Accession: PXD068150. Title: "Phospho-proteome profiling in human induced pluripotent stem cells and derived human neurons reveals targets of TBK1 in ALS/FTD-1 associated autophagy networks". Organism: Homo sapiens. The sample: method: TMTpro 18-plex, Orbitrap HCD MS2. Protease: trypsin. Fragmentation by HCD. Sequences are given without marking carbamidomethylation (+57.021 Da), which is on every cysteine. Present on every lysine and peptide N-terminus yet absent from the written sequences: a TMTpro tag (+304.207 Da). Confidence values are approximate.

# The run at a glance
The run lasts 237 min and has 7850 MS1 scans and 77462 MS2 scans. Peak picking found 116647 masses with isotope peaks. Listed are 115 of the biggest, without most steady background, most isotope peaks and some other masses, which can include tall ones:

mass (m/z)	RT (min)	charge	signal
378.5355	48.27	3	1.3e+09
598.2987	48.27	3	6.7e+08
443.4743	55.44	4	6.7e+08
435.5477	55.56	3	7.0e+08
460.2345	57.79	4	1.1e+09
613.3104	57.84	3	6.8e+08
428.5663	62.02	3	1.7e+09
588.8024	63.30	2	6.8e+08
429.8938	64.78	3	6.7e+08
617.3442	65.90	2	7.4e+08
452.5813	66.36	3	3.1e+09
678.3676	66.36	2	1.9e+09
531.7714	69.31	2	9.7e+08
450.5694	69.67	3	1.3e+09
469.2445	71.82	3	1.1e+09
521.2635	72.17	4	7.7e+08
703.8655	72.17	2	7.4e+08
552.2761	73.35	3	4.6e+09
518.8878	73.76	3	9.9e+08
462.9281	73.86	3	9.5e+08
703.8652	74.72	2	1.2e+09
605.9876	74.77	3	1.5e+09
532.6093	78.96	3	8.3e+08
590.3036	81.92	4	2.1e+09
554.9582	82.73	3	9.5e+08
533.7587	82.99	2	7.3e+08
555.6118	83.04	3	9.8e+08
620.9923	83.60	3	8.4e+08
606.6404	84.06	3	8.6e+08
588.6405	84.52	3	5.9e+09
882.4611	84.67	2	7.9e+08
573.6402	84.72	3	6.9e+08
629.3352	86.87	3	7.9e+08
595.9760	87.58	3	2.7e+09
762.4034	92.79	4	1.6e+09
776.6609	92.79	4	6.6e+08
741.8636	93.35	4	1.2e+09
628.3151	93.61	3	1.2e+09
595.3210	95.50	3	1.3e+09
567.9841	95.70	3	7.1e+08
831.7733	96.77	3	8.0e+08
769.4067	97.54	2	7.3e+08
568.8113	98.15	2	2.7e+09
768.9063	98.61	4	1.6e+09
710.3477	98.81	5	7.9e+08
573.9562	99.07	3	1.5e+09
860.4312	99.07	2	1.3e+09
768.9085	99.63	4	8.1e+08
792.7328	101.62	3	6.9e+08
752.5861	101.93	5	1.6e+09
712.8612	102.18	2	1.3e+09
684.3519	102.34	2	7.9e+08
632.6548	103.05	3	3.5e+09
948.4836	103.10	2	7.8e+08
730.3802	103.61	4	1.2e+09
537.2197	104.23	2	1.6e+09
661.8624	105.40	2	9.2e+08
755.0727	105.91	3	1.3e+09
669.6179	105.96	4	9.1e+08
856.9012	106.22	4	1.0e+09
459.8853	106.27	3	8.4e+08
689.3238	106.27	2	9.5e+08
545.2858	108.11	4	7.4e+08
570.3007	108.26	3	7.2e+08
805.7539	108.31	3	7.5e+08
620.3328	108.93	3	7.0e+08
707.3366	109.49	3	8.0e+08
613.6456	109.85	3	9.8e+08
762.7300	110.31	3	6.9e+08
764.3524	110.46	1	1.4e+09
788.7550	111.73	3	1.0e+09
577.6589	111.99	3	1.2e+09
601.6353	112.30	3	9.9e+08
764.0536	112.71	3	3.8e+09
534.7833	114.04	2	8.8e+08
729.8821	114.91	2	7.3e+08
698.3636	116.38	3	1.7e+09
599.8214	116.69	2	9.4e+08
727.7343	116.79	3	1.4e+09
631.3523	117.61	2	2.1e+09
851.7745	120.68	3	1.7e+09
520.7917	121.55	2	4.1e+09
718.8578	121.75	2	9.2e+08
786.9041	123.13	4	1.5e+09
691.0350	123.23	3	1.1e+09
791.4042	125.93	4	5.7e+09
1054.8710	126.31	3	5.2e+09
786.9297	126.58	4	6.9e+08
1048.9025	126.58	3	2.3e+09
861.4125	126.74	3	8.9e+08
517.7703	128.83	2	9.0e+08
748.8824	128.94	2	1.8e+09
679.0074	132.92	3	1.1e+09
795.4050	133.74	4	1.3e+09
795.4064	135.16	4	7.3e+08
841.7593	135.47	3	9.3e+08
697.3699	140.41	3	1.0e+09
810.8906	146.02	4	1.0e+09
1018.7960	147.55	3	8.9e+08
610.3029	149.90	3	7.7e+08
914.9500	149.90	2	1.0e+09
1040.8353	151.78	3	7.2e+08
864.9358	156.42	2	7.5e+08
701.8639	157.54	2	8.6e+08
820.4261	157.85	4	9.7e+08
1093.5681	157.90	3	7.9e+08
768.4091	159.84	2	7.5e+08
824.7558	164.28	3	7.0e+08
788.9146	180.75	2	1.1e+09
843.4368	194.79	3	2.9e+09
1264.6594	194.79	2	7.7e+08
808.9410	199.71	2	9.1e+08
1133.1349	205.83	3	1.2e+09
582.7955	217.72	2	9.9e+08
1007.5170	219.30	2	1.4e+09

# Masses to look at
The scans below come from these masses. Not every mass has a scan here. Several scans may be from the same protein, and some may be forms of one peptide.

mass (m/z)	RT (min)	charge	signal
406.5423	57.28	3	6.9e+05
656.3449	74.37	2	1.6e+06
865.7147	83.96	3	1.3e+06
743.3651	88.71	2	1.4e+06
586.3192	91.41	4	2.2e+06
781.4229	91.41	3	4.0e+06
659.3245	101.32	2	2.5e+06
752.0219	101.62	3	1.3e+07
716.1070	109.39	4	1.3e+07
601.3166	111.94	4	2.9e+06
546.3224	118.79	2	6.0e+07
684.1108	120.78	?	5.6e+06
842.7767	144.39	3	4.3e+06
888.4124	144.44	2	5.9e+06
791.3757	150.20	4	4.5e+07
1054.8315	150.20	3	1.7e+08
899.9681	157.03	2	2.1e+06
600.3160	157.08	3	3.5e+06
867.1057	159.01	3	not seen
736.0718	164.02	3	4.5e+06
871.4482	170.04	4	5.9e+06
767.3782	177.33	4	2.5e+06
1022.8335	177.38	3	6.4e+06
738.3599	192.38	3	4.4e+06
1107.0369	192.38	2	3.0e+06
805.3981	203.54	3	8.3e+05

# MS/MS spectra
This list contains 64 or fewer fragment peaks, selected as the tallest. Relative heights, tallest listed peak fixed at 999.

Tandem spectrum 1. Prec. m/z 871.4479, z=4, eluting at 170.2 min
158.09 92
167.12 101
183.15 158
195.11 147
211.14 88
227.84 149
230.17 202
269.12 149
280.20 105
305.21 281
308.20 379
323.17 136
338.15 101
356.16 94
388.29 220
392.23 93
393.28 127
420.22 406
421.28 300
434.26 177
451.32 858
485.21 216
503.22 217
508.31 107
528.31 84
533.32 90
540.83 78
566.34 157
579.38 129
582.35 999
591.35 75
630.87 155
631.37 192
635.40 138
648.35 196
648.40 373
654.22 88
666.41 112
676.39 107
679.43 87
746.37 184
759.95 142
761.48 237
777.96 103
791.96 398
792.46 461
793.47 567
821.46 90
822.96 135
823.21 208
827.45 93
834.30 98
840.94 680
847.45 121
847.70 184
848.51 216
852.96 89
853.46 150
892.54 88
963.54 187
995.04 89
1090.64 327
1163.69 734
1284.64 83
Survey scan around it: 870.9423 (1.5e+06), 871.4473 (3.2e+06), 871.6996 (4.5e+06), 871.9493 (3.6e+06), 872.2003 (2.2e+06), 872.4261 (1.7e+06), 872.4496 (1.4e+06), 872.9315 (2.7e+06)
Candidate: EVDKT(ph)PPPQPPLISSM(ox)DSIS(ph)QK [0.99]
Fragment matches: int. PP-CO = 167.12; int. PL-CO = 183.15; int. PP = 195.11; int. PL = 211.14; tag ion = 305.21; int. PPL = 308.20; int. PPQ = 323.17; int. PPPQ = 420.22; int. PPLI = 421.28; b(1) = 434.26; y(1) = 451.32; int. PPLIS = 508.31; b(2) = 533.32; b(4)²⁺ = 540.83; y(2) = 579.38; b(5)-H3PO4²⁺ = 582.35; b(6)-H3PO4²⁺ = 630.87; b(6)-H3PO4²⁺ isotope = 631.37; b(3) = 648.35; y(3)-H3PO4 = 648.40; y(3) = 746.37; y(4)-H3PO4 = 761.48; b(9)-H3PO4²⁺ = 791.96; b(9)-H3PO4²⁺ isotope = 792.46; b(9)²⁺ = 840.94; y(5)-H3PO4 = 848.51; y(13)-H3PO4²⁺ = 852.96; y(13)-H3PO4²⁺ isotope = 853.46; y(6)-H3PO4 = 963.54; b(5)-H3PO4 = 1163.69; y(9)-H3PO4 = 1284.64

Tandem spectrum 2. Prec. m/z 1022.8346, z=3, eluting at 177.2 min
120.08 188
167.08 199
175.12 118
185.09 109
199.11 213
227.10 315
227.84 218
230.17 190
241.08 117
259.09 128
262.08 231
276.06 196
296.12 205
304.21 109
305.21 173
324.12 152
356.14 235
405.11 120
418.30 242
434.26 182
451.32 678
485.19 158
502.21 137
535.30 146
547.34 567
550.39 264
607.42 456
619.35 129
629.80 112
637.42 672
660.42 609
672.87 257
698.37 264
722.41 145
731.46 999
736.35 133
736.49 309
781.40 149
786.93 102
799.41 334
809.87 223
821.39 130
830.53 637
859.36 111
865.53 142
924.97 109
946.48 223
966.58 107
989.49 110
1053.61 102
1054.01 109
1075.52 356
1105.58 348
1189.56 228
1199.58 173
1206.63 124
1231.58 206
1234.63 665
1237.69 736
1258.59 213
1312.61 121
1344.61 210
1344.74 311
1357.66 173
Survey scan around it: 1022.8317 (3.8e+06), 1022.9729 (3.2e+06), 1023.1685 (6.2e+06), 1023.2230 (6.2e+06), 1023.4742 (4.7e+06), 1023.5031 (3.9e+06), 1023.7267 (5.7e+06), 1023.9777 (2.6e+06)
Candidate: ETYTFENS(ph)VNM(ox)LPSSTEVSVK [0.99]
Fragment matches: Imm-F = 120.08; tag ion = 305.21; b(1) = 434.26; y(1) = 451.32; int. PSSTE = 502.21; b(2) = 535.30; y(2) = 550.39; y(9)²⁺ = 619.35; y(3) = 637.42; b(3) = 698.37; y(4) = 736.49; b(4)-H2O = 781.40; b(4) = 799.41; y(5) = 865.53; b(5) = 946.48; y(6) = 966.58; y(7) = 1053.61; b(6) = 1075.52; b(7) = 1189.56; y(9) = 1237.69; b(8)-H3PO4 = 1258.59; b(9)-H3PO4 = 1357.66

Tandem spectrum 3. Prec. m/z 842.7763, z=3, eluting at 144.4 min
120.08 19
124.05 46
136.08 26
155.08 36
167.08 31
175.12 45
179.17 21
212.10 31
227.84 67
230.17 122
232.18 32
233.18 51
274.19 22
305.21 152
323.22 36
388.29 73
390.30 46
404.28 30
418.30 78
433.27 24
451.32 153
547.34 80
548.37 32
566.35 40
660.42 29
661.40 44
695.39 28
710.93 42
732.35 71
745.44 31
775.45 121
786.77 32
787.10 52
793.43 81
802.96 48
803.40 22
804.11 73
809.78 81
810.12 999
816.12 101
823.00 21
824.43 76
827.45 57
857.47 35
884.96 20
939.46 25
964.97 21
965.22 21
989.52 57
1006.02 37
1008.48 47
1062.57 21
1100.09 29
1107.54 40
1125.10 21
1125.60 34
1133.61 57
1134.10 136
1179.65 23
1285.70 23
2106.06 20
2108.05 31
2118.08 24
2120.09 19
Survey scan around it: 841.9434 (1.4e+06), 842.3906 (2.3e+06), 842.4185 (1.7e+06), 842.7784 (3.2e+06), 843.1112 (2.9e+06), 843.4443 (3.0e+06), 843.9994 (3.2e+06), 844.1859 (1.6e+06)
Candidate: IEIDNKVS(ph)DEEDK [0.99]
Fragment matches: tag ion = 305.21; a(1) = 390.30; b(1) = 418.30; y(1) = 451.32; b(2) = 547.34; y(2) = 566.35; b(3) = 660.42; b(6)²⁺ = 661.40; y(3) = 695.39; b(7)²⁺ = 710.93; b(8)-H3PO4²⁺ = 745.44; b(4) = 775.45; b(9)-H3PO4²⁺ = 802.96; parent-H3PO4³⁺ = 810.12; y(4) = 824.43; y(9)-H3PO4²⁺ = 827.45; y(10)-H3PO4²⁺ = 884.96; y(5) = 939.46; b(12)-H3PO4²⁺ = 989.52; y(12)-H3PO4²⁺ = 1006.02; y(6)-H3PO4 = 1008.48; y(7)-H3PO4 = 1107.54

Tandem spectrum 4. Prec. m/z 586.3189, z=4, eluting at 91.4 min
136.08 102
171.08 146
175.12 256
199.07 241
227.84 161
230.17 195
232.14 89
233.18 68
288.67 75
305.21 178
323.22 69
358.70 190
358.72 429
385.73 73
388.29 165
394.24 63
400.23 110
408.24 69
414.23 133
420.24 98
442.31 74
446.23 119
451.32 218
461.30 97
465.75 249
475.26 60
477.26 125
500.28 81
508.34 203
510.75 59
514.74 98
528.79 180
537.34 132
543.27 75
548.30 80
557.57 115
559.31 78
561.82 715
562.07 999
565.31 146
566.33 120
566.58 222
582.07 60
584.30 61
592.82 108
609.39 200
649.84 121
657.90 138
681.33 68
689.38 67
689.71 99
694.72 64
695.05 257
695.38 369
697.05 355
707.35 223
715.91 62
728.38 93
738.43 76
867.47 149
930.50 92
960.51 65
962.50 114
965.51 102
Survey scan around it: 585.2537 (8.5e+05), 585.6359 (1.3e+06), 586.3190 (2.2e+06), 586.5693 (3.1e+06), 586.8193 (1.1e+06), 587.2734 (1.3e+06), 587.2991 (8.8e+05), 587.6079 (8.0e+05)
Candidate: DRAS(ph)VDSTQDKK [0.99]
Fragment matches: b(2)²⁺ = 288.67; tag ion = 305.21; b(4)-H3PO4²⁺ = 358.70; b(5)-H3PO4²⁺ = 408.24; b(1) = 420.24; y(2)²⁺ = 442.31; y(1) = 451.32; b(6)-H3PO4²⁺ = 465.75; b(6)²⁺ = 514.74; b(2)-NH3 = 559.31; parent-H3PO4⁴⁺ = 561.82; parent-H3PO4⁴⁺ isotope = 562.07; parent-NH3⁴⁺ = 582.07; y(6)²⁺ = 657.90; b(10)-H3PO4²⁺ = 681.33; b(6)-H3PO4 = 930.50

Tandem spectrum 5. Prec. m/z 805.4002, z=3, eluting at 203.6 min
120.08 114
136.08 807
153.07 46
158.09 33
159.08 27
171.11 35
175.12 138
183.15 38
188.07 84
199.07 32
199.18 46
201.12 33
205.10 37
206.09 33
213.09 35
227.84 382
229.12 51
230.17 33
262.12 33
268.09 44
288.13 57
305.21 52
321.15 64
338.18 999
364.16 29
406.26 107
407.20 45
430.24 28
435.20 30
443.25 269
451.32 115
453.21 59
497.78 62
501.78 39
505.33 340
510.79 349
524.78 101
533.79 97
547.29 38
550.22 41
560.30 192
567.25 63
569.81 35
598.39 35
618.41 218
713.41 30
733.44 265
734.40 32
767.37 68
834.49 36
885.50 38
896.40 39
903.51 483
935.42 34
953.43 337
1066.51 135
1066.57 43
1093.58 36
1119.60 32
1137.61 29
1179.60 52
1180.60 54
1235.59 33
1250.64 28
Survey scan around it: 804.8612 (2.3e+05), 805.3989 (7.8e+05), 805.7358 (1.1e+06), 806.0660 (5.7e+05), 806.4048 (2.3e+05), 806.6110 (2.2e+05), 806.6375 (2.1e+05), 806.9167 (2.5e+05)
Candidate: TVLDTS(ph)YALIGETVNN(deam)YR [0.90]
Fragment matches: Imm-Y = 136.08; y(1)-NH3 = 158.09; int. IG = 171.11; y(1) = 175.12; int. TV = 201.12; int. LD = 229.12; tag ion = 305.21; y(2)-NH3 = 321.15; y(2) = 338.18; b(1) = 406.26; y(3)-H2O = 435.20; y(3) = 453.21; b(2) = 505.33; y(4)-NH3 = 550.22; y(4) = 567.25; b(3) = 618.41; b(4) = 733.44; y(6) = 767.37; b(5) = 834.49; y(7) = 896.40; b(6)-H3PO4 = 903.51; y(8)-H2O = 935.42; y(8) = 953.43; y(9) = 1066.51; b(7)-H3PO4 = 1066.57; b(8)-H3PO4 = 1137.61; y(10) = 1179.60; y(10) isotope = 1180.60; b(8) = 1235.59; y(11) = 1250.64

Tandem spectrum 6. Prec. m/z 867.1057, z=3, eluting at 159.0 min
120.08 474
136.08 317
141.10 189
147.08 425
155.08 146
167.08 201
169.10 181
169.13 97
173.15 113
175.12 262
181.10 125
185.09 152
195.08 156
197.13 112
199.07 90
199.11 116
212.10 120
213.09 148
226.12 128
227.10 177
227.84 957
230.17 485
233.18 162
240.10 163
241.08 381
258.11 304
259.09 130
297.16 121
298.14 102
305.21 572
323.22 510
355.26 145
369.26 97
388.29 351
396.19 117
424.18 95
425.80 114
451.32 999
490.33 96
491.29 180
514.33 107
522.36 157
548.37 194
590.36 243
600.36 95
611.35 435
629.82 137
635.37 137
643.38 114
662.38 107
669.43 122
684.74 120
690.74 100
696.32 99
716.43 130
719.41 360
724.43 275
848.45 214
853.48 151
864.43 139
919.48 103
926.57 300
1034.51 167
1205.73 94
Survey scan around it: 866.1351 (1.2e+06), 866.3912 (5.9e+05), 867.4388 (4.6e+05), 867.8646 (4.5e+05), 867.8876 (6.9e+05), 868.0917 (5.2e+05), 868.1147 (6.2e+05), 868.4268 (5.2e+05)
Candidate: WVEEADNNENLQEICK [0.99]
Fragment matches: tag ion = 305.21; y(1) = 451.32; b(1) = 491.29; b(2) = 590.36; y(2) = 611.35; b(3) = 719.41; y(3) = 724.43; b(4) = 848.45; y(4) = 853.48; b(5) = 919.48; b(6) = 1034.51

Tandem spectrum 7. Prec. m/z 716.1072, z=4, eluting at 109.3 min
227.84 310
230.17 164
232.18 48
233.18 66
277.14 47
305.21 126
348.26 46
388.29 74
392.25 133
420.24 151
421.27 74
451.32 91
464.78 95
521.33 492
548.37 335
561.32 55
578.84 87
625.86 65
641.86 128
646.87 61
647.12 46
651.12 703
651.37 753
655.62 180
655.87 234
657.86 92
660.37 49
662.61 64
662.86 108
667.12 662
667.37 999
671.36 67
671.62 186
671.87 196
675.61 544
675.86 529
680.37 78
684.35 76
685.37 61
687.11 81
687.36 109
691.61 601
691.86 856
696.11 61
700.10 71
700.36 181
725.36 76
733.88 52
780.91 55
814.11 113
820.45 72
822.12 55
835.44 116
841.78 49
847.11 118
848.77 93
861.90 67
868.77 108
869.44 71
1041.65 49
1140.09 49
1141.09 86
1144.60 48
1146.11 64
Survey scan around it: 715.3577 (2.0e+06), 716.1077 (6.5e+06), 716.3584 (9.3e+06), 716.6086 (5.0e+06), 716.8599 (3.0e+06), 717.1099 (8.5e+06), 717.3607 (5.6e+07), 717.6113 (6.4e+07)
Candidate: DM(ox)SLKDS(ph)GS(ph)DLSHRPK [0.90] or DM(ox)S(ph)LKDSGS(ph)DLSHRPK [0.05]
Fragment matches (best match): tag ion = 305.21; a(1) = 392.25; b(1) = 420.24; y(4)²⁺ = 421.27; y(1) = 451.32; y(5)²⁺ = 464.78; y(6)²⁺ = 521.33; y(2) = 548.37; y(7)²⁺ = 578.84; y(9)-H3PO4²⁺ = 641.86; b(6)²⁺ = 657.86; parent-H3PO4⁴⁺ = 691.61; parent-H3PO4⁴⁺ isotope = 691.86; parent-CH4SO⁴⁺ = 700.10; parent-CH4SO⁴⁺ isotope = 700.36; y(10)-H3PO4²⁺ = 725.36; b(10)-H3PO4²⁺ = 861.90; y(6) = 1041.65

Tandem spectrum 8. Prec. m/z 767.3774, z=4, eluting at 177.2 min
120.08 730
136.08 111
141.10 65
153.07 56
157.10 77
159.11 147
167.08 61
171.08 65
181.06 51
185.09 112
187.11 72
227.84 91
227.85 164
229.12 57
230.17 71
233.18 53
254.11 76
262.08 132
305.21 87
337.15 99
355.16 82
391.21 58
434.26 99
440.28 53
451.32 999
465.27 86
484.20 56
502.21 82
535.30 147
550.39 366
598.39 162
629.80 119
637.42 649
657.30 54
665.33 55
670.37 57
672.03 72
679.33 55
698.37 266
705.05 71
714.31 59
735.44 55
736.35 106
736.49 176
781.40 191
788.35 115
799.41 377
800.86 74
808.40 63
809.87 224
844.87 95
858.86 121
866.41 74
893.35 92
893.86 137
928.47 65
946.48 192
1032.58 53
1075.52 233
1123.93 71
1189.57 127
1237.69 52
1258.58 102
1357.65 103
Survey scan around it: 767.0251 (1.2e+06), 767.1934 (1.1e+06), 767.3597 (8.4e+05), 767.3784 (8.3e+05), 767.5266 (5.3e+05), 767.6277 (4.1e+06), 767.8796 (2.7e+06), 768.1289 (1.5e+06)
The same neutral mass as scan 2, in a different charge state and at about the same time. Shared peaks include that scan's b(5), b(6), b(7), y(1), y(2), y(3), y(4) and y(9).
Candidate: ETYTFENS(ph)VNM(ox)LPSSTEVSVK [0.99]
Fragment matches: Imm-F = 120.08; Imm-Y = 136.08; int. PS-CO = 157.10; int. VS-CO = 159.11; int. PS-H2O = 167.08; int. PS = 185.09; int. VS = 187.11; int. EV = 229.12; int. NM(ox) = 262.08; tag ion = 305.21; b(1) = 434.26; y(1) = 451.32; int. PSSTE = 502.21; b(2) = 535.30; y(2) = 550.39; y(3) = 637.42; a(3) = 670.37; b(3) = 698.37; y(4) = 736.49; b(4)-H2O = 781.40; b(4) = 799.41; b(5)-H2O = 928.47; b(5) = 946.48; b(6) = 1075.52; b(7) = 1189.57; y(9) = 1237.69; b(8)-H3PO4 = 1258.58; b(9)-H3PO4 = 1357.65

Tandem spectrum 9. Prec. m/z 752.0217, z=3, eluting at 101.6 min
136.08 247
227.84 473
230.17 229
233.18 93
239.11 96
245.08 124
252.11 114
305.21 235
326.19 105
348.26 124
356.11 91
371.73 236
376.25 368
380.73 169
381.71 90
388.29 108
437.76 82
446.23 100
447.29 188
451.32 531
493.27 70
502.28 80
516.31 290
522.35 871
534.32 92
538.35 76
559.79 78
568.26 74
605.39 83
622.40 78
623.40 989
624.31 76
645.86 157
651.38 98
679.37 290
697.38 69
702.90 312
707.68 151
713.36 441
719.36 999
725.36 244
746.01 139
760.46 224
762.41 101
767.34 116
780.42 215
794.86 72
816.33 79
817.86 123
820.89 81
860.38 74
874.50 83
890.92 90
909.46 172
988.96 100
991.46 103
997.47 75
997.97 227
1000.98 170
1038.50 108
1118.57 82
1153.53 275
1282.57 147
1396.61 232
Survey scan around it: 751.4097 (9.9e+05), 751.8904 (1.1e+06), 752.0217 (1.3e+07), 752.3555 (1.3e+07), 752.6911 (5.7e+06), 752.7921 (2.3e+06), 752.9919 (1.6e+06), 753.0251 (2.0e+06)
Candidate: AASYT(ph)EEDENHTAK [0.65] or AAS(ph)YTEEDENHTAK [0.35]
Fragment matches (best match): Imm-Y = 136.08; int. HT = 239.11; int. ED = 245.08; int. NH = 252.11; tag ion = 305.21; a(1) = 348.26; y(4)-H2O²⁺ = 371.73; b(1) = 376.25; y(4)²⁺ = 380.73; y(5)²⁺ = 437.76; b(2) = 447.29; y(1) = 451.32; y(6)-H2O²⁺ = 493.27; y(6)²⁺ = 502.28; b(3)-H2O = 516.31; y(2) = 522.35; b(3) = 534.32; y(7)²⁺ = 559.79; y(3)-H2O = 605.39; y(3) = 623.40; y(8)²⁺ = 624.31; b(4)-H2O = 679.37; b(4) = 697.38; parent-H3PO4³⁺ = 719.36; parent-H2O³⁺ = 746.01; y(4) = 760.46; b(11)-H3PO4²⁺ = 767.34; b(5)-H3PO4 = 780.42; b(11)²⁺ = 816.33; b(12)-H3PO4²⁺ = 817.86; b(5)-H2O = 860.38; y(5) = 874.50; y(13)-H3PO4²⁺ = 890.92; b(6)-H3PO4 = 909.46; b(7)-H3PO4 = 1038.50; y(7) = 1118.57; b(8)-H3PO4 = 1153.53; b(9)-H3PO4 = 1282.57; b(10)-H3PO4 = 1396.61

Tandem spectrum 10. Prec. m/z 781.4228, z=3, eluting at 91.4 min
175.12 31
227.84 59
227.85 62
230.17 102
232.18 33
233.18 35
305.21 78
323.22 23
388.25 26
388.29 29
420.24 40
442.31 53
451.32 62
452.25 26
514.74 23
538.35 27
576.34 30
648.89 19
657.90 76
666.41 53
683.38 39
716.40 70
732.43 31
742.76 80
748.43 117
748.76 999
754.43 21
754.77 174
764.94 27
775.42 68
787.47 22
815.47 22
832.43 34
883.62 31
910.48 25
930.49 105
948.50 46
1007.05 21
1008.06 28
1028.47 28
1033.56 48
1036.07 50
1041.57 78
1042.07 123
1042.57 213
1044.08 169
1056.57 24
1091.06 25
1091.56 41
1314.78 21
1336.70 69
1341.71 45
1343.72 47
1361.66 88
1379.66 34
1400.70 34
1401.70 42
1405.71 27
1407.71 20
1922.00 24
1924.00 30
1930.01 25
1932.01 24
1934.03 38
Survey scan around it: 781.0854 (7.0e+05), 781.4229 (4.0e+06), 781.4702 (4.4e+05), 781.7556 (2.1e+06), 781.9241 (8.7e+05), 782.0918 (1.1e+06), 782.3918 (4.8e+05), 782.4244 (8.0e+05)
The same neutral mass as scan 4, in a different charge state and at about the same time. The peaks in common include scan 4's b(1), b(6)²⁺, y(1), y(2)²⁺ and y(6)²⁺.
Candidate: DRAS(ph)VDSTQDKK [0.99]
Fragment matches: tag ion = 305.21; b(1) = 420.24; y(2)²⁺ = 442.31; y(1) = 451.32; b(6)²⁺ = 514.74; b(2) = 576.34; y(6)-H2O²⁺ = 648.89; y(6)²⁺ = 657.90; b(4)-H3PO4 = 716.40; parent-H3PO4³⁺ = 748.76; y(8)²⁺ = 764.94; parent-H2O³⁺ = 775.42; b(5)-H3PO4 = 815.47; y(2) = 883.62; b(6)-H3PO4 = 930.49; b(6) = 1028.47; y(6) = 1314.78; b(10)-H3PO4 = 1361.66

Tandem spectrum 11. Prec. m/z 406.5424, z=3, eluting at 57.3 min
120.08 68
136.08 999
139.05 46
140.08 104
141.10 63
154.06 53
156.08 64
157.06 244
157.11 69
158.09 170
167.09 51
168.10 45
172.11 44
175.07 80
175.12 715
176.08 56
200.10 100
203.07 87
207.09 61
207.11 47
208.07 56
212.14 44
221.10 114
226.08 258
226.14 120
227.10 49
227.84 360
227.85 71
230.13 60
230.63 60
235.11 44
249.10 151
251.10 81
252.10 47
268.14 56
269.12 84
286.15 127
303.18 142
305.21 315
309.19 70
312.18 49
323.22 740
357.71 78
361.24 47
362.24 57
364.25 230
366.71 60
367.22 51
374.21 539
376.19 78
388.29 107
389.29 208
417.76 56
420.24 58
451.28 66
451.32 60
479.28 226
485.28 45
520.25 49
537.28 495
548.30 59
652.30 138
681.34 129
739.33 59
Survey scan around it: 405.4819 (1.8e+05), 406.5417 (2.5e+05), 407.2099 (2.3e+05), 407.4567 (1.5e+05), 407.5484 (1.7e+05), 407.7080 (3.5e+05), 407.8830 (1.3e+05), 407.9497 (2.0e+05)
Candidate: SSSDYAQR [0.99]
Fragment matches: Imm-Y = 136.08; int. SS-H2O = 157.06; y(1)-H2O = 157.11; y(1)-NH3 = 158.09; int. AQ-CO = 172.11; int. SS = 175.07; y(1) = 175.12; int. AQ = 200.10; int. SD = 203.07; int. YA-CO = 207.11; int. YA = 235.11; y(2)-NH3 = 286.15; y(2) = 303.18; tag ion = 305.21; a(1) = 364.25; y(3) = 374.21; a(2) = 451.28; b(2) = 479.28; y(4)-NH3 = 520.25; y(4) = 537.28; b(3)-H2O = 548.30; y(5) = 652.30; b(4) = 681.34; y(6) = 739.33

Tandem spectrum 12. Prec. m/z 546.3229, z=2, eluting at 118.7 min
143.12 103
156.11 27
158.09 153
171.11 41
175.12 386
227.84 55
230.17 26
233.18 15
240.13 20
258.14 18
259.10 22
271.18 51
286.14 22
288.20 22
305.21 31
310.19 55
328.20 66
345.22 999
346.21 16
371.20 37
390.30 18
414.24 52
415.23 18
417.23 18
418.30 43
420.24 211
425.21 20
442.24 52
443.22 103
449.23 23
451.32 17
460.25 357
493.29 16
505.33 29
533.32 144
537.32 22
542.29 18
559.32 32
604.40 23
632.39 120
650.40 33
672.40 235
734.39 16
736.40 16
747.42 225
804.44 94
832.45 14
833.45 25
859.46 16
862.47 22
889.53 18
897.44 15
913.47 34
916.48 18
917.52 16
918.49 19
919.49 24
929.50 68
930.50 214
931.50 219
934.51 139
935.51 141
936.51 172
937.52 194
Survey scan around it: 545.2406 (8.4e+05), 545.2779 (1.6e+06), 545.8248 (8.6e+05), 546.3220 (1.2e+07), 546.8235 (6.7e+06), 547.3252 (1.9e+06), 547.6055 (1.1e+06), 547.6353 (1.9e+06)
Candidate: DIVN(deam)GLR [0.99]
Fragment matches: int. GL-CO = 143.12; y(1)-NH3 = 158.09; int. GL = 171.11; y(1) = 175.12; y(2)-NH3 = 271.18; int. N(deam)GL = 286.14; y(2) = 288.20; tag ion = 305.21; y(3)-NH3 = 328.20; y(3) = 345.22; b(1) = 420.24; y(4)-H2O = 442.24; y(4)-NH3 = 443.22; y(4) = 460.25; a(2) = 505.33; b(2) = 533.32; parent-H2O²⁺ = 537.32; y(5)-NH3 = 542.29; y(5) = 559.32; a(3) = 604.40; b(3) = 632.39; y(6) = 672.40; b(4) = 747.42; b(5) = 804.44; a(6) = 889.53; b(6) = 917.52

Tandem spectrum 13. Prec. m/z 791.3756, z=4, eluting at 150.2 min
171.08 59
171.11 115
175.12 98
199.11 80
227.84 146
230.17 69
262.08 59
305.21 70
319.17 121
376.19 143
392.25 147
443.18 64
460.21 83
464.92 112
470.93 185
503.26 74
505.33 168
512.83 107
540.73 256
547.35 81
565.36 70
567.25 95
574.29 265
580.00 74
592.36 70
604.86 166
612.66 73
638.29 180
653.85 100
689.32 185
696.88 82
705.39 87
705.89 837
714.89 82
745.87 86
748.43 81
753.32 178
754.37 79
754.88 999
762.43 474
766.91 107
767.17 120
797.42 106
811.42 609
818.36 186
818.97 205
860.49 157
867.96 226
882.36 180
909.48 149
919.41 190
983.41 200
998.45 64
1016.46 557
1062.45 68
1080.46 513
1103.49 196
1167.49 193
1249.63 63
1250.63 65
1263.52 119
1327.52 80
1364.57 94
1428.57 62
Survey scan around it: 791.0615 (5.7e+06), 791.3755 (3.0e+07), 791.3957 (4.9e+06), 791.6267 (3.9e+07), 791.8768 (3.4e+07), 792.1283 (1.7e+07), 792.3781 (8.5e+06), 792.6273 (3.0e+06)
Candidate: SLSKS(ph)DSDLLTCSPTEDATM(ox)GSR [0.98]
Fragment matches: int. PT-CO = 171.11; y(1) = 175.12; int. PT = 199.11; int. TC = 262.08; tag ion = 305.21; y(3) = 319.17; b(1) = 392.25; int. PTED = 443.18; y(5)-CH4SO = 503.26; b(2) = 505.33; b(4)²⁺ = 512.83; y(10)²⁺ = 540.73; b(5)-H3PO4²⁺ = 547.35; y(5) = 567.25; y(6)-CH4SO = 574.29; b(3) = 592.36; b(6)-H3PO4²⁺ = 604.86; y(6) = 638.29; b(6)²⁺ = 653.85; y(7)-CH4SO = 689.32; b(8)-H3PO4²⁺ = 705.89; b(8)-H2O²⁺ = 745.87; y(7) = 753.32; b(8)²⁺ = 754.88; b(9)-H3PO4²⁺ = 762.43; b(9)²⁺ = 811.42; y(8)-CH4SO = 818.36; b(10)-H3PO4²⁺ = 818.97; b(10)²⁺ = 867.96; y(8) = 882.36; b(11)-H2O²⁺ = 909.48; y(9)-CH4SO = 919.41; y(9) = 983.41; y(10)-CH4SO = 1016.46; y(10)-H2O = 1062.45; y(10) = 1080.46; y(11)-CH4SO = 1103.49; y(11) = 1167.49; b(18)-H3PO4²⁺ = 1249.63; y(12)-CH4SO = 1263.52; y(12) = 1327.52; y(13)-CH4SO = 1364.57; y(13) = 1428.57

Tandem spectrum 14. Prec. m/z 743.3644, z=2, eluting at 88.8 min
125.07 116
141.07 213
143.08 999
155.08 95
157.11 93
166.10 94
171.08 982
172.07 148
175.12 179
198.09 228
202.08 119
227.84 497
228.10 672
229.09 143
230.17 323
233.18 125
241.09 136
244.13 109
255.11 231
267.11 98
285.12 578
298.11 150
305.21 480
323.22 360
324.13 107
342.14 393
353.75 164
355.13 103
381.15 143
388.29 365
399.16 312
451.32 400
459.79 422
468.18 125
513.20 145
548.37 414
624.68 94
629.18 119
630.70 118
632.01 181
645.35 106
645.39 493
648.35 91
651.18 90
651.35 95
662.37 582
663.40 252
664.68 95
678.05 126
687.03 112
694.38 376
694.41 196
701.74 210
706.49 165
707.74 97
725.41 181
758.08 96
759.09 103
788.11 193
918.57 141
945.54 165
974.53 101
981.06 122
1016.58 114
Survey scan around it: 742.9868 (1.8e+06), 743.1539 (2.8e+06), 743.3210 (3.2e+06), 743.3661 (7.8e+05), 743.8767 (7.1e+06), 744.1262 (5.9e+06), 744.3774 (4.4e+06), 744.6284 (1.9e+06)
Candidate: no confident match

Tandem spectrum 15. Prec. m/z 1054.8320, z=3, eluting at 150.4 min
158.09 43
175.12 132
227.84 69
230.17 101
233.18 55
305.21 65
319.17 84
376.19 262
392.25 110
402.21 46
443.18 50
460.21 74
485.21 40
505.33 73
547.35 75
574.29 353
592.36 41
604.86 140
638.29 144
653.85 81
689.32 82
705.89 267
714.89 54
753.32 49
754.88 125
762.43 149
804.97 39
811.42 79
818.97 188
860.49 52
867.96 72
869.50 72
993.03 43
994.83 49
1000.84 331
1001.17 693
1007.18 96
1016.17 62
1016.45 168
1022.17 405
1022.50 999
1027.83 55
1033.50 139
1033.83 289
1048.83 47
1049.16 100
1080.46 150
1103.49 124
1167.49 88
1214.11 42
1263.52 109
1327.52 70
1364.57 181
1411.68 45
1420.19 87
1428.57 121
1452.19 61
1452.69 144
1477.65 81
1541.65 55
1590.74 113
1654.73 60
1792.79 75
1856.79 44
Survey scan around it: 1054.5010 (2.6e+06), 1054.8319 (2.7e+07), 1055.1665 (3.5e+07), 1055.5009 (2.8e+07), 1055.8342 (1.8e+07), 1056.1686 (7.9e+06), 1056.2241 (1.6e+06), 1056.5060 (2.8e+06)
Same neutral mass as scan 13, at another charge and at about the same time. Recurring here: that scan's y(1), y(3), y(6), y(7), y(10), y(11), y(12) and y(13).
Candidate: SLSKS(ph)DSDLLTCSPTEDATM(ox)GSR [0.95] or SLS(ph)KSDSDLLTCSPTEDATM(ox)GSR [0.05]
Fragment matches (best match): y(1)-NH3 = 158.09; y(1) = 175.12; tag ion = 305.21; y(3) = 319.17; b(1) = 392.25; y(4)-CH4SO = 402.21; int. PTED = 443.18; b(2) = 505.33; b(5)-H3PO4²⁺ = 547.35; y(6)-CH4SO = 574.29; b(3) = 592.36; b(6)-H3PO4²⁺ = 604.86; y(6) = 638.29; b(6)²⁺ = 653.85; y(7)-CH4SO = 689.32; b(8)-H3PO4²⁺ = 705.89; y(7) = 753.32; b(8)²⁺ = 754.88; b(9)-H3PO4²⁺ = 762.43; b(9)²⁺ = 811.42; b(10)-H3PO4²⁺ = 818.97; b(10)²⁺ = 867.96; b(11)-H3PO4²⁺ = 869.50; b(13)-H3PO4²⁺ = 993.03; parent-H3PO4³⁺ = 1022.17; parent-H3PO4³⁺ isotope = 1022.50; b(13)-NH3²⁺ = 1033.50; parent-H2O³⁺ = 1048.83; parent-NH3³⁺ = 1049.16; y(10) = 1080.46; y(11)-CH4SO = 1103.49; y(11) = 1167.49; b(17)-H3PO4²⁺ = 1214.11; y(12)-CH4SO = 1263.52; y(12) = 1327.52; y(13)-CH4SO = 1364.57; y(13) = 1428.57; y(14)-CH4SO = 1477.65; y(14) = 1541.65; y(15)-CH4SO = 1590.74; y(15) = 1654.73; y(17)-CH4SO = 1792.79; y(17) = 1856.79

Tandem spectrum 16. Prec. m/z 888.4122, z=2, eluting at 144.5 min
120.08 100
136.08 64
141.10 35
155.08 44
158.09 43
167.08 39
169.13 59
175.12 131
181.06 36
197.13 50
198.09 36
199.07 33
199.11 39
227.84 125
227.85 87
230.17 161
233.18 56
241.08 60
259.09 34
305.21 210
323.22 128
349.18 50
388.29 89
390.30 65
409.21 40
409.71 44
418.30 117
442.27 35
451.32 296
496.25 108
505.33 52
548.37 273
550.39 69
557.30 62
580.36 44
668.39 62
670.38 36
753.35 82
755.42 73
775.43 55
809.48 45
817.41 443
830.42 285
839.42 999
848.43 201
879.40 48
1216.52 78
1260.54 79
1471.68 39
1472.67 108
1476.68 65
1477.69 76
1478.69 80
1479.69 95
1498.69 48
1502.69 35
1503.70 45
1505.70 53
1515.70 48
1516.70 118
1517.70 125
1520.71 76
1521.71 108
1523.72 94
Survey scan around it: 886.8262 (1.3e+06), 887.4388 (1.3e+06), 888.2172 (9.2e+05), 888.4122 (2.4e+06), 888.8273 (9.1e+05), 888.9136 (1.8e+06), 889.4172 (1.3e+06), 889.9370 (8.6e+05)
Candidate: LSYSTS(ph)QEFSSR [0.65] or LSYST(ph)SQEFSSR [0.30]
Fragment matches (best match): Imm-F = 120.08; Imm-Y = 136.08; y(1)-NH3 = 158.09; y(1) = 175.12; tag ion = 305.21; y(3) = 349.18; a(1) = 390.30; b(1) = 418.30; y(4) = 496.25; b(2) = 505.33; b(3) = 668.39; y(6) = 753.35; b(4) = 755.42; parent-H3PO4²⁺ = 839.42; parent-H2O²⁺ = 879.40; y(11)-H3PO4 = 1260.54

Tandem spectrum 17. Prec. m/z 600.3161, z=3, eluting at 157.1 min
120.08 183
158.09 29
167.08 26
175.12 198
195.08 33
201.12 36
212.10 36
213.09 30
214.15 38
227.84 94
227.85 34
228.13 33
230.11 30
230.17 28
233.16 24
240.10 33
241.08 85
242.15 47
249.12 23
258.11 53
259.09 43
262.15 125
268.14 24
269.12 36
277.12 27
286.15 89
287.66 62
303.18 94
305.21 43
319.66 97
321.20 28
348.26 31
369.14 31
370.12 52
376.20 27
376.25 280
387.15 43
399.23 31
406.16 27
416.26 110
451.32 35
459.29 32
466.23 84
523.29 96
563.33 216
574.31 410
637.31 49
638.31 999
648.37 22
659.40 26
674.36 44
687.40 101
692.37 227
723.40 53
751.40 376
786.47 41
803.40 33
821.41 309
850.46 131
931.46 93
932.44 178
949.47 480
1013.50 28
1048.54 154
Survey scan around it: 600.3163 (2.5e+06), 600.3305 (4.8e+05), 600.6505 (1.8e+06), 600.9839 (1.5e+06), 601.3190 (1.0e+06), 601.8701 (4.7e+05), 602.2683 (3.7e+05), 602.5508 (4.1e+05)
Candidate: AM(ox)DLVQEEFLQR [0.99]
Fragment matches: Imm-F = 120.08; y(1)-NH3 = 158.09; y(1) = 175.12; int. LQ-CO = 214.15; int. VQ = 228.13; int. QE-CO = 230.11; int. QE-H2O = 240.10; int. EE-H2O = 241.08; int. LQ = 242.15; int. EF-CO = 249.12; int. QE = 258.11; int. EE = 259.09; int. EF = 277.12; y(2)-NH3 = 286.15; y(2) = 303.18; tag ion = 305.21; a(1) = 348.26; int. QEE-H2O = 369.14; b(1) = 376.25; int. QEE = 387.15; y(3)-NH3 = 399.23; int. EEF = 406.16; y(3) = 416.26; b(2)-CH4SO = 459.29; y(7)-H2O²⁺ = 466.23; b(2) = 523.29; y(4) = 563.33; b(3)-CH4SO = 574.31; b(3) = 638.31; y(5)-H2O = 674.36; b(4)-CH4SO = 687.40; y(5) = 692.37; a(4) = 723.40; b(4) = 751.40; b(5)-CH4SO = 786.47; y(6)-H2O = 803.40; y(6) = 821.41; b(5) = 850.46; y(7)-H2O = 931.46; y(7)-NH3 = 932.44; y(7) = 949.47; y(8) = 1048.54

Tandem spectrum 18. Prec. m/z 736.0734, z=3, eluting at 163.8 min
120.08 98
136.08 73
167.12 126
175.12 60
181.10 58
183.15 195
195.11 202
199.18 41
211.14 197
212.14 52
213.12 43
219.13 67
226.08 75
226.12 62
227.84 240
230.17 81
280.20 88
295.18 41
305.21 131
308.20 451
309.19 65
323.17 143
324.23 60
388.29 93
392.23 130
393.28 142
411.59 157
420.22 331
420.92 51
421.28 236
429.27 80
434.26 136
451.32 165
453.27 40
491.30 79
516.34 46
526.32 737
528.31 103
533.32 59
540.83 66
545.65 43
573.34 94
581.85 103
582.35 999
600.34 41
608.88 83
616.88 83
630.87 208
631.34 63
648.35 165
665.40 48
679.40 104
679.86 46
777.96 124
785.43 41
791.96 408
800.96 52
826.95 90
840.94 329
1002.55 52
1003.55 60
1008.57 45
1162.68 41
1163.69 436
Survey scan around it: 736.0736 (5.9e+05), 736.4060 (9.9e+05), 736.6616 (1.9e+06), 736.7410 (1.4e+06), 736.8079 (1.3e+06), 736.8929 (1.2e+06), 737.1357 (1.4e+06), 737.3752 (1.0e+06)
Relative to scan 1, the neutral mass is about 1276.56 Da lighter. The peaks in common include that scan's b(1), b(2), b(3), b(4)²⁺ and b(9)²⁺.
Candidate: EVDKT(ph)PPPQPPLIS [0.99]
Fragment matches: int. PP-CO = 167.12; int. PL-CO = 183.15; int. PP = 195.11; int. PL = 211.14; y(2) = 219.13; int. PQ = 226.12; tag ion = 305.21; int. PPL = 308.20; int. PPQ = 323.17; int. PLI = 324.23; int. PPPQ = 420.22; int. PPLI = 421.28; y(4) = 429.27; b(1) = 434.26; y(5) = 526.32; b(2) = 533.32; b(4)²⁺ = 540.83; b(5)-H3PO4²⁺ = 582.35; b(6)-H3PO4²⁺ = 630.87; b(5)²⁺ = 631.34; b(3) = 648.35; b(7)-H3PO4²⁺ = 679.40; b(6)²⁺ = 679.86; b(9)-H3PO4²⁺ = 791.96; b(9)²⁺ = 840.94; b(5)-H3PO4 = 1163.69

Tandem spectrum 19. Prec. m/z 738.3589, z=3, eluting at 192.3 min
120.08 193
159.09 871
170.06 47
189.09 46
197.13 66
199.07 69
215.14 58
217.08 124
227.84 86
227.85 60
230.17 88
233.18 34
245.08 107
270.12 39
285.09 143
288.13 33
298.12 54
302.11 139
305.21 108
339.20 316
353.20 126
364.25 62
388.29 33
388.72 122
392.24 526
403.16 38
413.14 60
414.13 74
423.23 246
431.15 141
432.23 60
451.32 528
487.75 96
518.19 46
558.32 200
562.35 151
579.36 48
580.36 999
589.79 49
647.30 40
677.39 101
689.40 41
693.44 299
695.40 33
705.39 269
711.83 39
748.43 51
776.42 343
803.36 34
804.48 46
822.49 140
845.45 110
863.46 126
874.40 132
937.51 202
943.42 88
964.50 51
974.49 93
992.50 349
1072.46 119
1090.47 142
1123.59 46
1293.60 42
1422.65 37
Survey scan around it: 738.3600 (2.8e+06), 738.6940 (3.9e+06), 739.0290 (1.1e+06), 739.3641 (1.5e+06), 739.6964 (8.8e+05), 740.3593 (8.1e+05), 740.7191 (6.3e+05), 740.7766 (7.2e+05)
Candidate: SPS(ph)FASEWDEIEK [0.90] or S(ph)PSFASEWDEIEK [0.05]
Fragment matches (best match): Imm-F = 120.08; Imm-W = 159.09; int. SE-CO = 189.09; int. SE-H2O = 199.07; int. SE = 217.08; int. DE = 245.08; int. WD = 302.11; tag ion = 305.21; a(1) = 364.25; b(1) = 392.24; int. SEW = 403.16; int. EWD-H2O = 413.14; int. EWD = 431.15; y(1) = 451.32; int. SEWD = 518.19; b(3)-H3PO4 = 558.32; y(2)-H2O = 562.35; y(2) = 580.36; y(3) = 693.44; b(4)-H3PO4 = 705.39; b(5)-H3PO4 = 776.42; b(4) = 803.36; y(4)-H2O = 804.48; y(4) = 822.49; b(6)-H3PO4 = 863.46; b(5) = 874.40; y(5) = 937.51; b(6)-H2O = 943.42; b(7)-H3PO4 = 992.50; b(7)-H2O = 1072.46; b(7) = 1090.47; y(6) = 1123.59; b(9)-H3PO4 = 1293.60; b(10)-H3PO4 = 1422.65

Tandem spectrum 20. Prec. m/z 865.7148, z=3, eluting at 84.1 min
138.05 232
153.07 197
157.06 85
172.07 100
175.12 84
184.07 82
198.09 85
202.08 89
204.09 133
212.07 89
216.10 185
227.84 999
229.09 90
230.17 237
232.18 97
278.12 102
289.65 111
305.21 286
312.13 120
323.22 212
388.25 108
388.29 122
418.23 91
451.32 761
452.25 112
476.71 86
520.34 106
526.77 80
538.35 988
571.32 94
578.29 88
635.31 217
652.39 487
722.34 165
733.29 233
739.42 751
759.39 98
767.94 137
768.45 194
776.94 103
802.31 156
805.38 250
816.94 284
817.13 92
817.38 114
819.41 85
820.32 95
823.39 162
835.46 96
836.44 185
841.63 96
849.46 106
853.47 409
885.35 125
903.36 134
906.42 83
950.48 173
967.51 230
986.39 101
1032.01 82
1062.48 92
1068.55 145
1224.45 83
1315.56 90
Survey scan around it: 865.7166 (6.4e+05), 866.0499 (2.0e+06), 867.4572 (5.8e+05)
Candidate: M(ox)S(ph)GGSTM(ox)SSGGGNTNNSNSK [0.99]
Fragment matches: int. GN = 172.07; int. NS-H2O = 184.07; int. NT-H2O = 198.09; int. NS = 202.08; int. NT = 216.10; int. NN = 229.09; tag ion = 305.21; y(5)-H2O²⁺ = 418.23; y(1) = 451.32; b(1) = 452.25; y(2)-H2O = 520.34; y(2) = 538.35; b(3)-H3PO4 = 578.29; b(4)-H3PO4 = 635.31; y(3) = 652.39; b(5)-H3PO4 = 722.34; b(4) = 733.29; y(4) = 739.42; b(5)-H2O = 802.31; b(5) = 820.32; b(6)-H3PO4 = 823.39; y(5)-H2O = 835.46; y(5)-NH3 = 836.44; y(5) = 853.47; b(6)-H2O = 903.36; y(6)-NH3 = 950.48; y(6) = 967.51; y(7) = 1068.55; b(9)-H2O = 1224.45; b(12)-H3PO4 = 1315.56

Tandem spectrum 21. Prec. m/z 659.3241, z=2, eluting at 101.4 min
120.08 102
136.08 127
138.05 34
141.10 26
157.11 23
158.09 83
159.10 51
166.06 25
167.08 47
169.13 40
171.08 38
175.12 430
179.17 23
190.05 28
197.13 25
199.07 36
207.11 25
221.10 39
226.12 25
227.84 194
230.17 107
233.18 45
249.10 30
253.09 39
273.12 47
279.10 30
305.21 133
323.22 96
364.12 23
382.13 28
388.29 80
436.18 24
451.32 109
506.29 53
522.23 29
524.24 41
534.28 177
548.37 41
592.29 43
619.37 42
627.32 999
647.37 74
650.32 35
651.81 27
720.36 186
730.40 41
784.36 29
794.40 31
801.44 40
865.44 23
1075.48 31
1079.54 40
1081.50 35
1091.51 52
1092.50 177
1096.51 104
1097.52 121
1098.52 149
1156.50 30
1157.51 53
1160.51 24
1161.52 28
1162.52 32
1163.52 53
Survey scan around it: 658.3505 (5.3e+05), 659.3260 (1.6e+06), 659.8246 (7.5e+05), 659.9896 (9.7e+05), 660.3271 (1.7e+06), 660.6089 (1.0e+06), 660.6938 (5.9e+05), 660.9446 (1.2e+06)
Candidate: GGDLM(ox)AYDR [0.99]
Fragment matches: Imm-Y = 136.08; y(1)-H2O = 157.11; y(1)-NH3 = 158.09; y(1) = 175.12; y(2)-NH3 = 273.12; tag ion = 305.21; y(3)-NH3 = 436.18; a(3) = 506.29; y(4) = 524.24; b(3) = 534.28; a(4) = 619.37; parent-CH4SO²⁺ = 627.32; b(4) = 647.37; parent-H2O²⁺ = 650.32; y(6)-CH4SO = 720.36; b(5)-CH4SO = 730.40; y(6) = 784.36; b(5) = 794.40; b(6)-CH4SO = 801.44; b(6) = 865.44; b(8)-CH4SO = 1079.54

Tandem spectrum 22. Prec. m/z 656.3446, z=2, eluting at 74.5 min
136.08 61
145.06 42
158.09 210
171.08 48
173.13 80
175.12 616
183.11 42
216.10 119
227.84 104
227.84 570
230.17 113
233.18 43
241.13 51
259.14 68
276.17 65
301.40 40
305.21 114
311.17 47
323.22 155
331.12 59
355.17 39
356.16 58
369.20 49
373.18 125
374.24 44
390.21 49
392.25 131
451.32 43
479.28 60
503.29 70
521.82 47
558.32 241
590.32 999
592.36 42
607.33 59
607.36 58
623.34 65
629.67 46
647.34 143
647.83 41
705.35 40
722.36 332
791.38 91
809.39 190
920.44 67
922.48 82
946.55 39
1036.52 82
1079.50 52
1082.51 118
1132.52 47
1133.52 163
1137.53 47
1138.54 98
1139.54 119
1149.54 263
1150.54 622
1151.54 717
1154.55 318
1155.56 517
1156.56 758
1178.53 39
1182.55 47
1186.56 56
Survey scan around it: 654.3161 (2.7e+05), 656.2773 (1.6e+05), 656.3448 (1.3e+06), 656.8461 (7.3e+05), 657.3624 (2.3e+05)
Candidate: SSQDSLNTR [0.99]
Fragment matches: y(1)-NH3 = 158.09; y(1) = 175.12; y(2)-NH3 = 259.14; y(2) = 276.17; tag ion = 305.21; int. SQD = 331.12; y(3)-NH3 = 373.18; y(3) = 390.21; b(1) = 392.25; b(2) = 479.28; y(4) = 503.29; y(5) = 590.32; b(3) = 607.33; parent-H2O²⁺ = 647.34; parent-NH3²⁺ = 647.83; y(6) = 705.35; b(4) = 722.36; b(5)-H2O = 791.38; b(5) = 809.39; y(8) = 920.44; b(6) = 922.48; b(7) = 1036.52

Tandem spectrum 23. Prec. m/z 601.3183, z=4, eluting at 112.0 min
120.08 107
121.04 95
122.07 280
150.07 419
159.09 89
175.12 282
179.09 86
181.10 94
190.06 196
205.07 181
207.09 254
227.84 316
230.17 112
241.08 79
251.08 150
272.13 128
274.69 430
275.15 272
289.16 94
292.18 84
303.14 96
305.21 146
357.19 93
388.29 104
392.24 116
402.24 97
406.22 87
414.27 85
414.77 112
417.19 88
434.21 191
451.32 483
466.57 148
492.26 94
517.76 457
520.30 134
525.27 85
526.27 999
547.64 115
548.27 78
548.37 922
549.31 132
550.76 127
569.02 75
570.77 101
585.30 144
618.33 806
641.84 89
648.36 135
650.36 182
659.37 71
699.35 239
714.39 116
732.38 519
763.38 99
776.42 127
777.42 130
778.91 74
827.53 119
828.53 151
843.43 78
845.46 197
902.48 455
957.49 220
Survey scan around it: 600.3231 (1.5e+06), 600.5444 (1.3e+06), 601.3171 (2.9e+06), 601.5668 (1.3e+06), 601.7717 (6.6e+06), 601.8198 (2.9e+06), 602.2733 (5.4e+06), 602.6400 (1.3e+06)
Candidate: RRS(ph)AQWLDQEEAPK [0.99]
Fragment matches: Imm-W = 159.09; y(2)²⁺ = 274.69; tag ion = 305.21; y(1) = 451.32; b(8)³⁺ = 466.57; b(5)²⁺ = 492.26; y(2) = 548.37; b(6)²⁺ = 585.30; b(7)²⁺ = 641.84; b(8)-H3PO4²⁺ = 650.36; b(8)²⁺ = 699.35; b(9)-H3PO4²⁺ = 714.39; b(9)²⁺ = 763.38; b(10)-H3PO4²⁺ = 778.91; b(11)-H3PO4²⁺ = 843.43

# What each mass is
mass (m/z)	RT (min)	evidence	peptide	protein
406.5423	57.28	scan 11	SSSDYAQR	POU5F1 (or a close relative)
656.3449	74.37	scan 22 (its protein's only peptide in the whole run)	SSQDSLNTR	MARCHF7 (rests on one peptide)
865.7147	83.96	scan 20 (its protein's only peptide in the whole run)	M(ox)S(ph)GGSTM(ox)SSGGGNTNNSNSK	LDB1 (rests on one peptide)
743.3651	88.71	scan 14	not assigned	-
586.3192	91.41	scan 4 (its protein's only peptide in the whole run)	DRAS(ph)VDSTQDKK	ANKRD11 (rests on one peptide)
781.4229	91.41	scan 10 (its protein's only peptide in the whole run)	DRAS(ph)VDSTQDKK	ANKRD11 (rests on one peptide)
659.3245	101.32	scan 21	GGDLM(ox)AYDR	HNRNPK
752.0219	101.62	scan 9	AASYT(ph)EEDENHTAK (site uncertain)	DSG2
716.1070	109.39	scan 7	DM(ox)SLKDS(ph)GS(ph)DLSHRPK (site uncertain)	KAT7
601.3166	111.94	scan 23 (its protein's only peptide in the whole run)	RRS(ph)AQWLDQEEAPK	SETMAR (rests on one peptide)
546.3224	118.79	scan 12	DIVN(deam)GLR	CAPZB (or a close relative)
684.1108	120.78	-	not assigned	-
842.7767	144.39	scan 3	IEIDNKVS(ph)DEEDK	CENPC
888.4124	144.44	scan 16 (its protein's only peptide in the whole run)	LSYSTS(ph)QEFSSR (site uncertain)	FAM171A1 (rests on one peptide)
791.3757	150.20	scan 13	SLSKS(ph)DSDLLTCSPTEDATM(ox)GSR	ANKS1A
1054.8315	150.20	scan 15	SLSKS(ph)DSDLLTCSPTEDATM(ox)GSR (site uncertain)	ANKS1A
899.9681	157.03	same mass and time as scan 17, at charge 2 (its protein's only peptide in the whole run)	AM(ox)DLVQEEFLQR	MYG1 (rests on one peptide)
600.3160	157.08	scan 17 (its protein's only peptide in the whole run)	AM(ox)DLVQEEFLQR	MYG1 (rests on one peptide)
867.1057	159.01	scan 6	WVEEADNNENLQEICK	POU5F1 (or a close relative)
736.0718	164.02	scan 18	EVDKT(ph)PPPQPPLIS	ANKS1A
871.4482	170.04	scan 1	EVDKT(ph)PPPQPPLISSM(ox)DSIS(ph)QK	ANKS1A
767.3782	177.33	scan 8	ETYTFENS(ph)VNM(ox)LPSSTEVSVK	CENPC
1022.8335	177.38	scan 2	ETYTFENS(ph)VNM(ox)LPSSTEVSVK	CENPC
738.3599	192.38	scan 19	SPS(ph)FASEWDEIEK (site uncertain)	ANKS1A
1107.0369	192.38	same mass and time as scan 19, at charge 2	SPS(ph)FASEWDEIEK (site uncertain)	ANKS1A
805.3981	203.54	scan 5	TVLDTS(ph)YALIGETVNN(deam)YR	CENPC

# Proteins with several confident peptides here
- Scans 1, 13, 15, 18 and 19: 4 peptides of Ankyrin repeat and SAM domain-containing protein 1A (ANKS1A, Q92625). These scans cover residues 314-335, 622-644 and 661-673 of its 1134 residues.
- Scans 2, 3, 5 and 8: 3 peptides of Centromere protein C (CENPC, Q03188). These scans cover residues 182-202, 218-230 and 379-396 of its 943 residues.
- Scans 6 and 11: 2 peptides of POU domain, class 5, transcription factor 1 (POU5F1, Q01860). These scans cover residues 207-222 and 288-295 of its 360 residues. Each could also come from a close relative.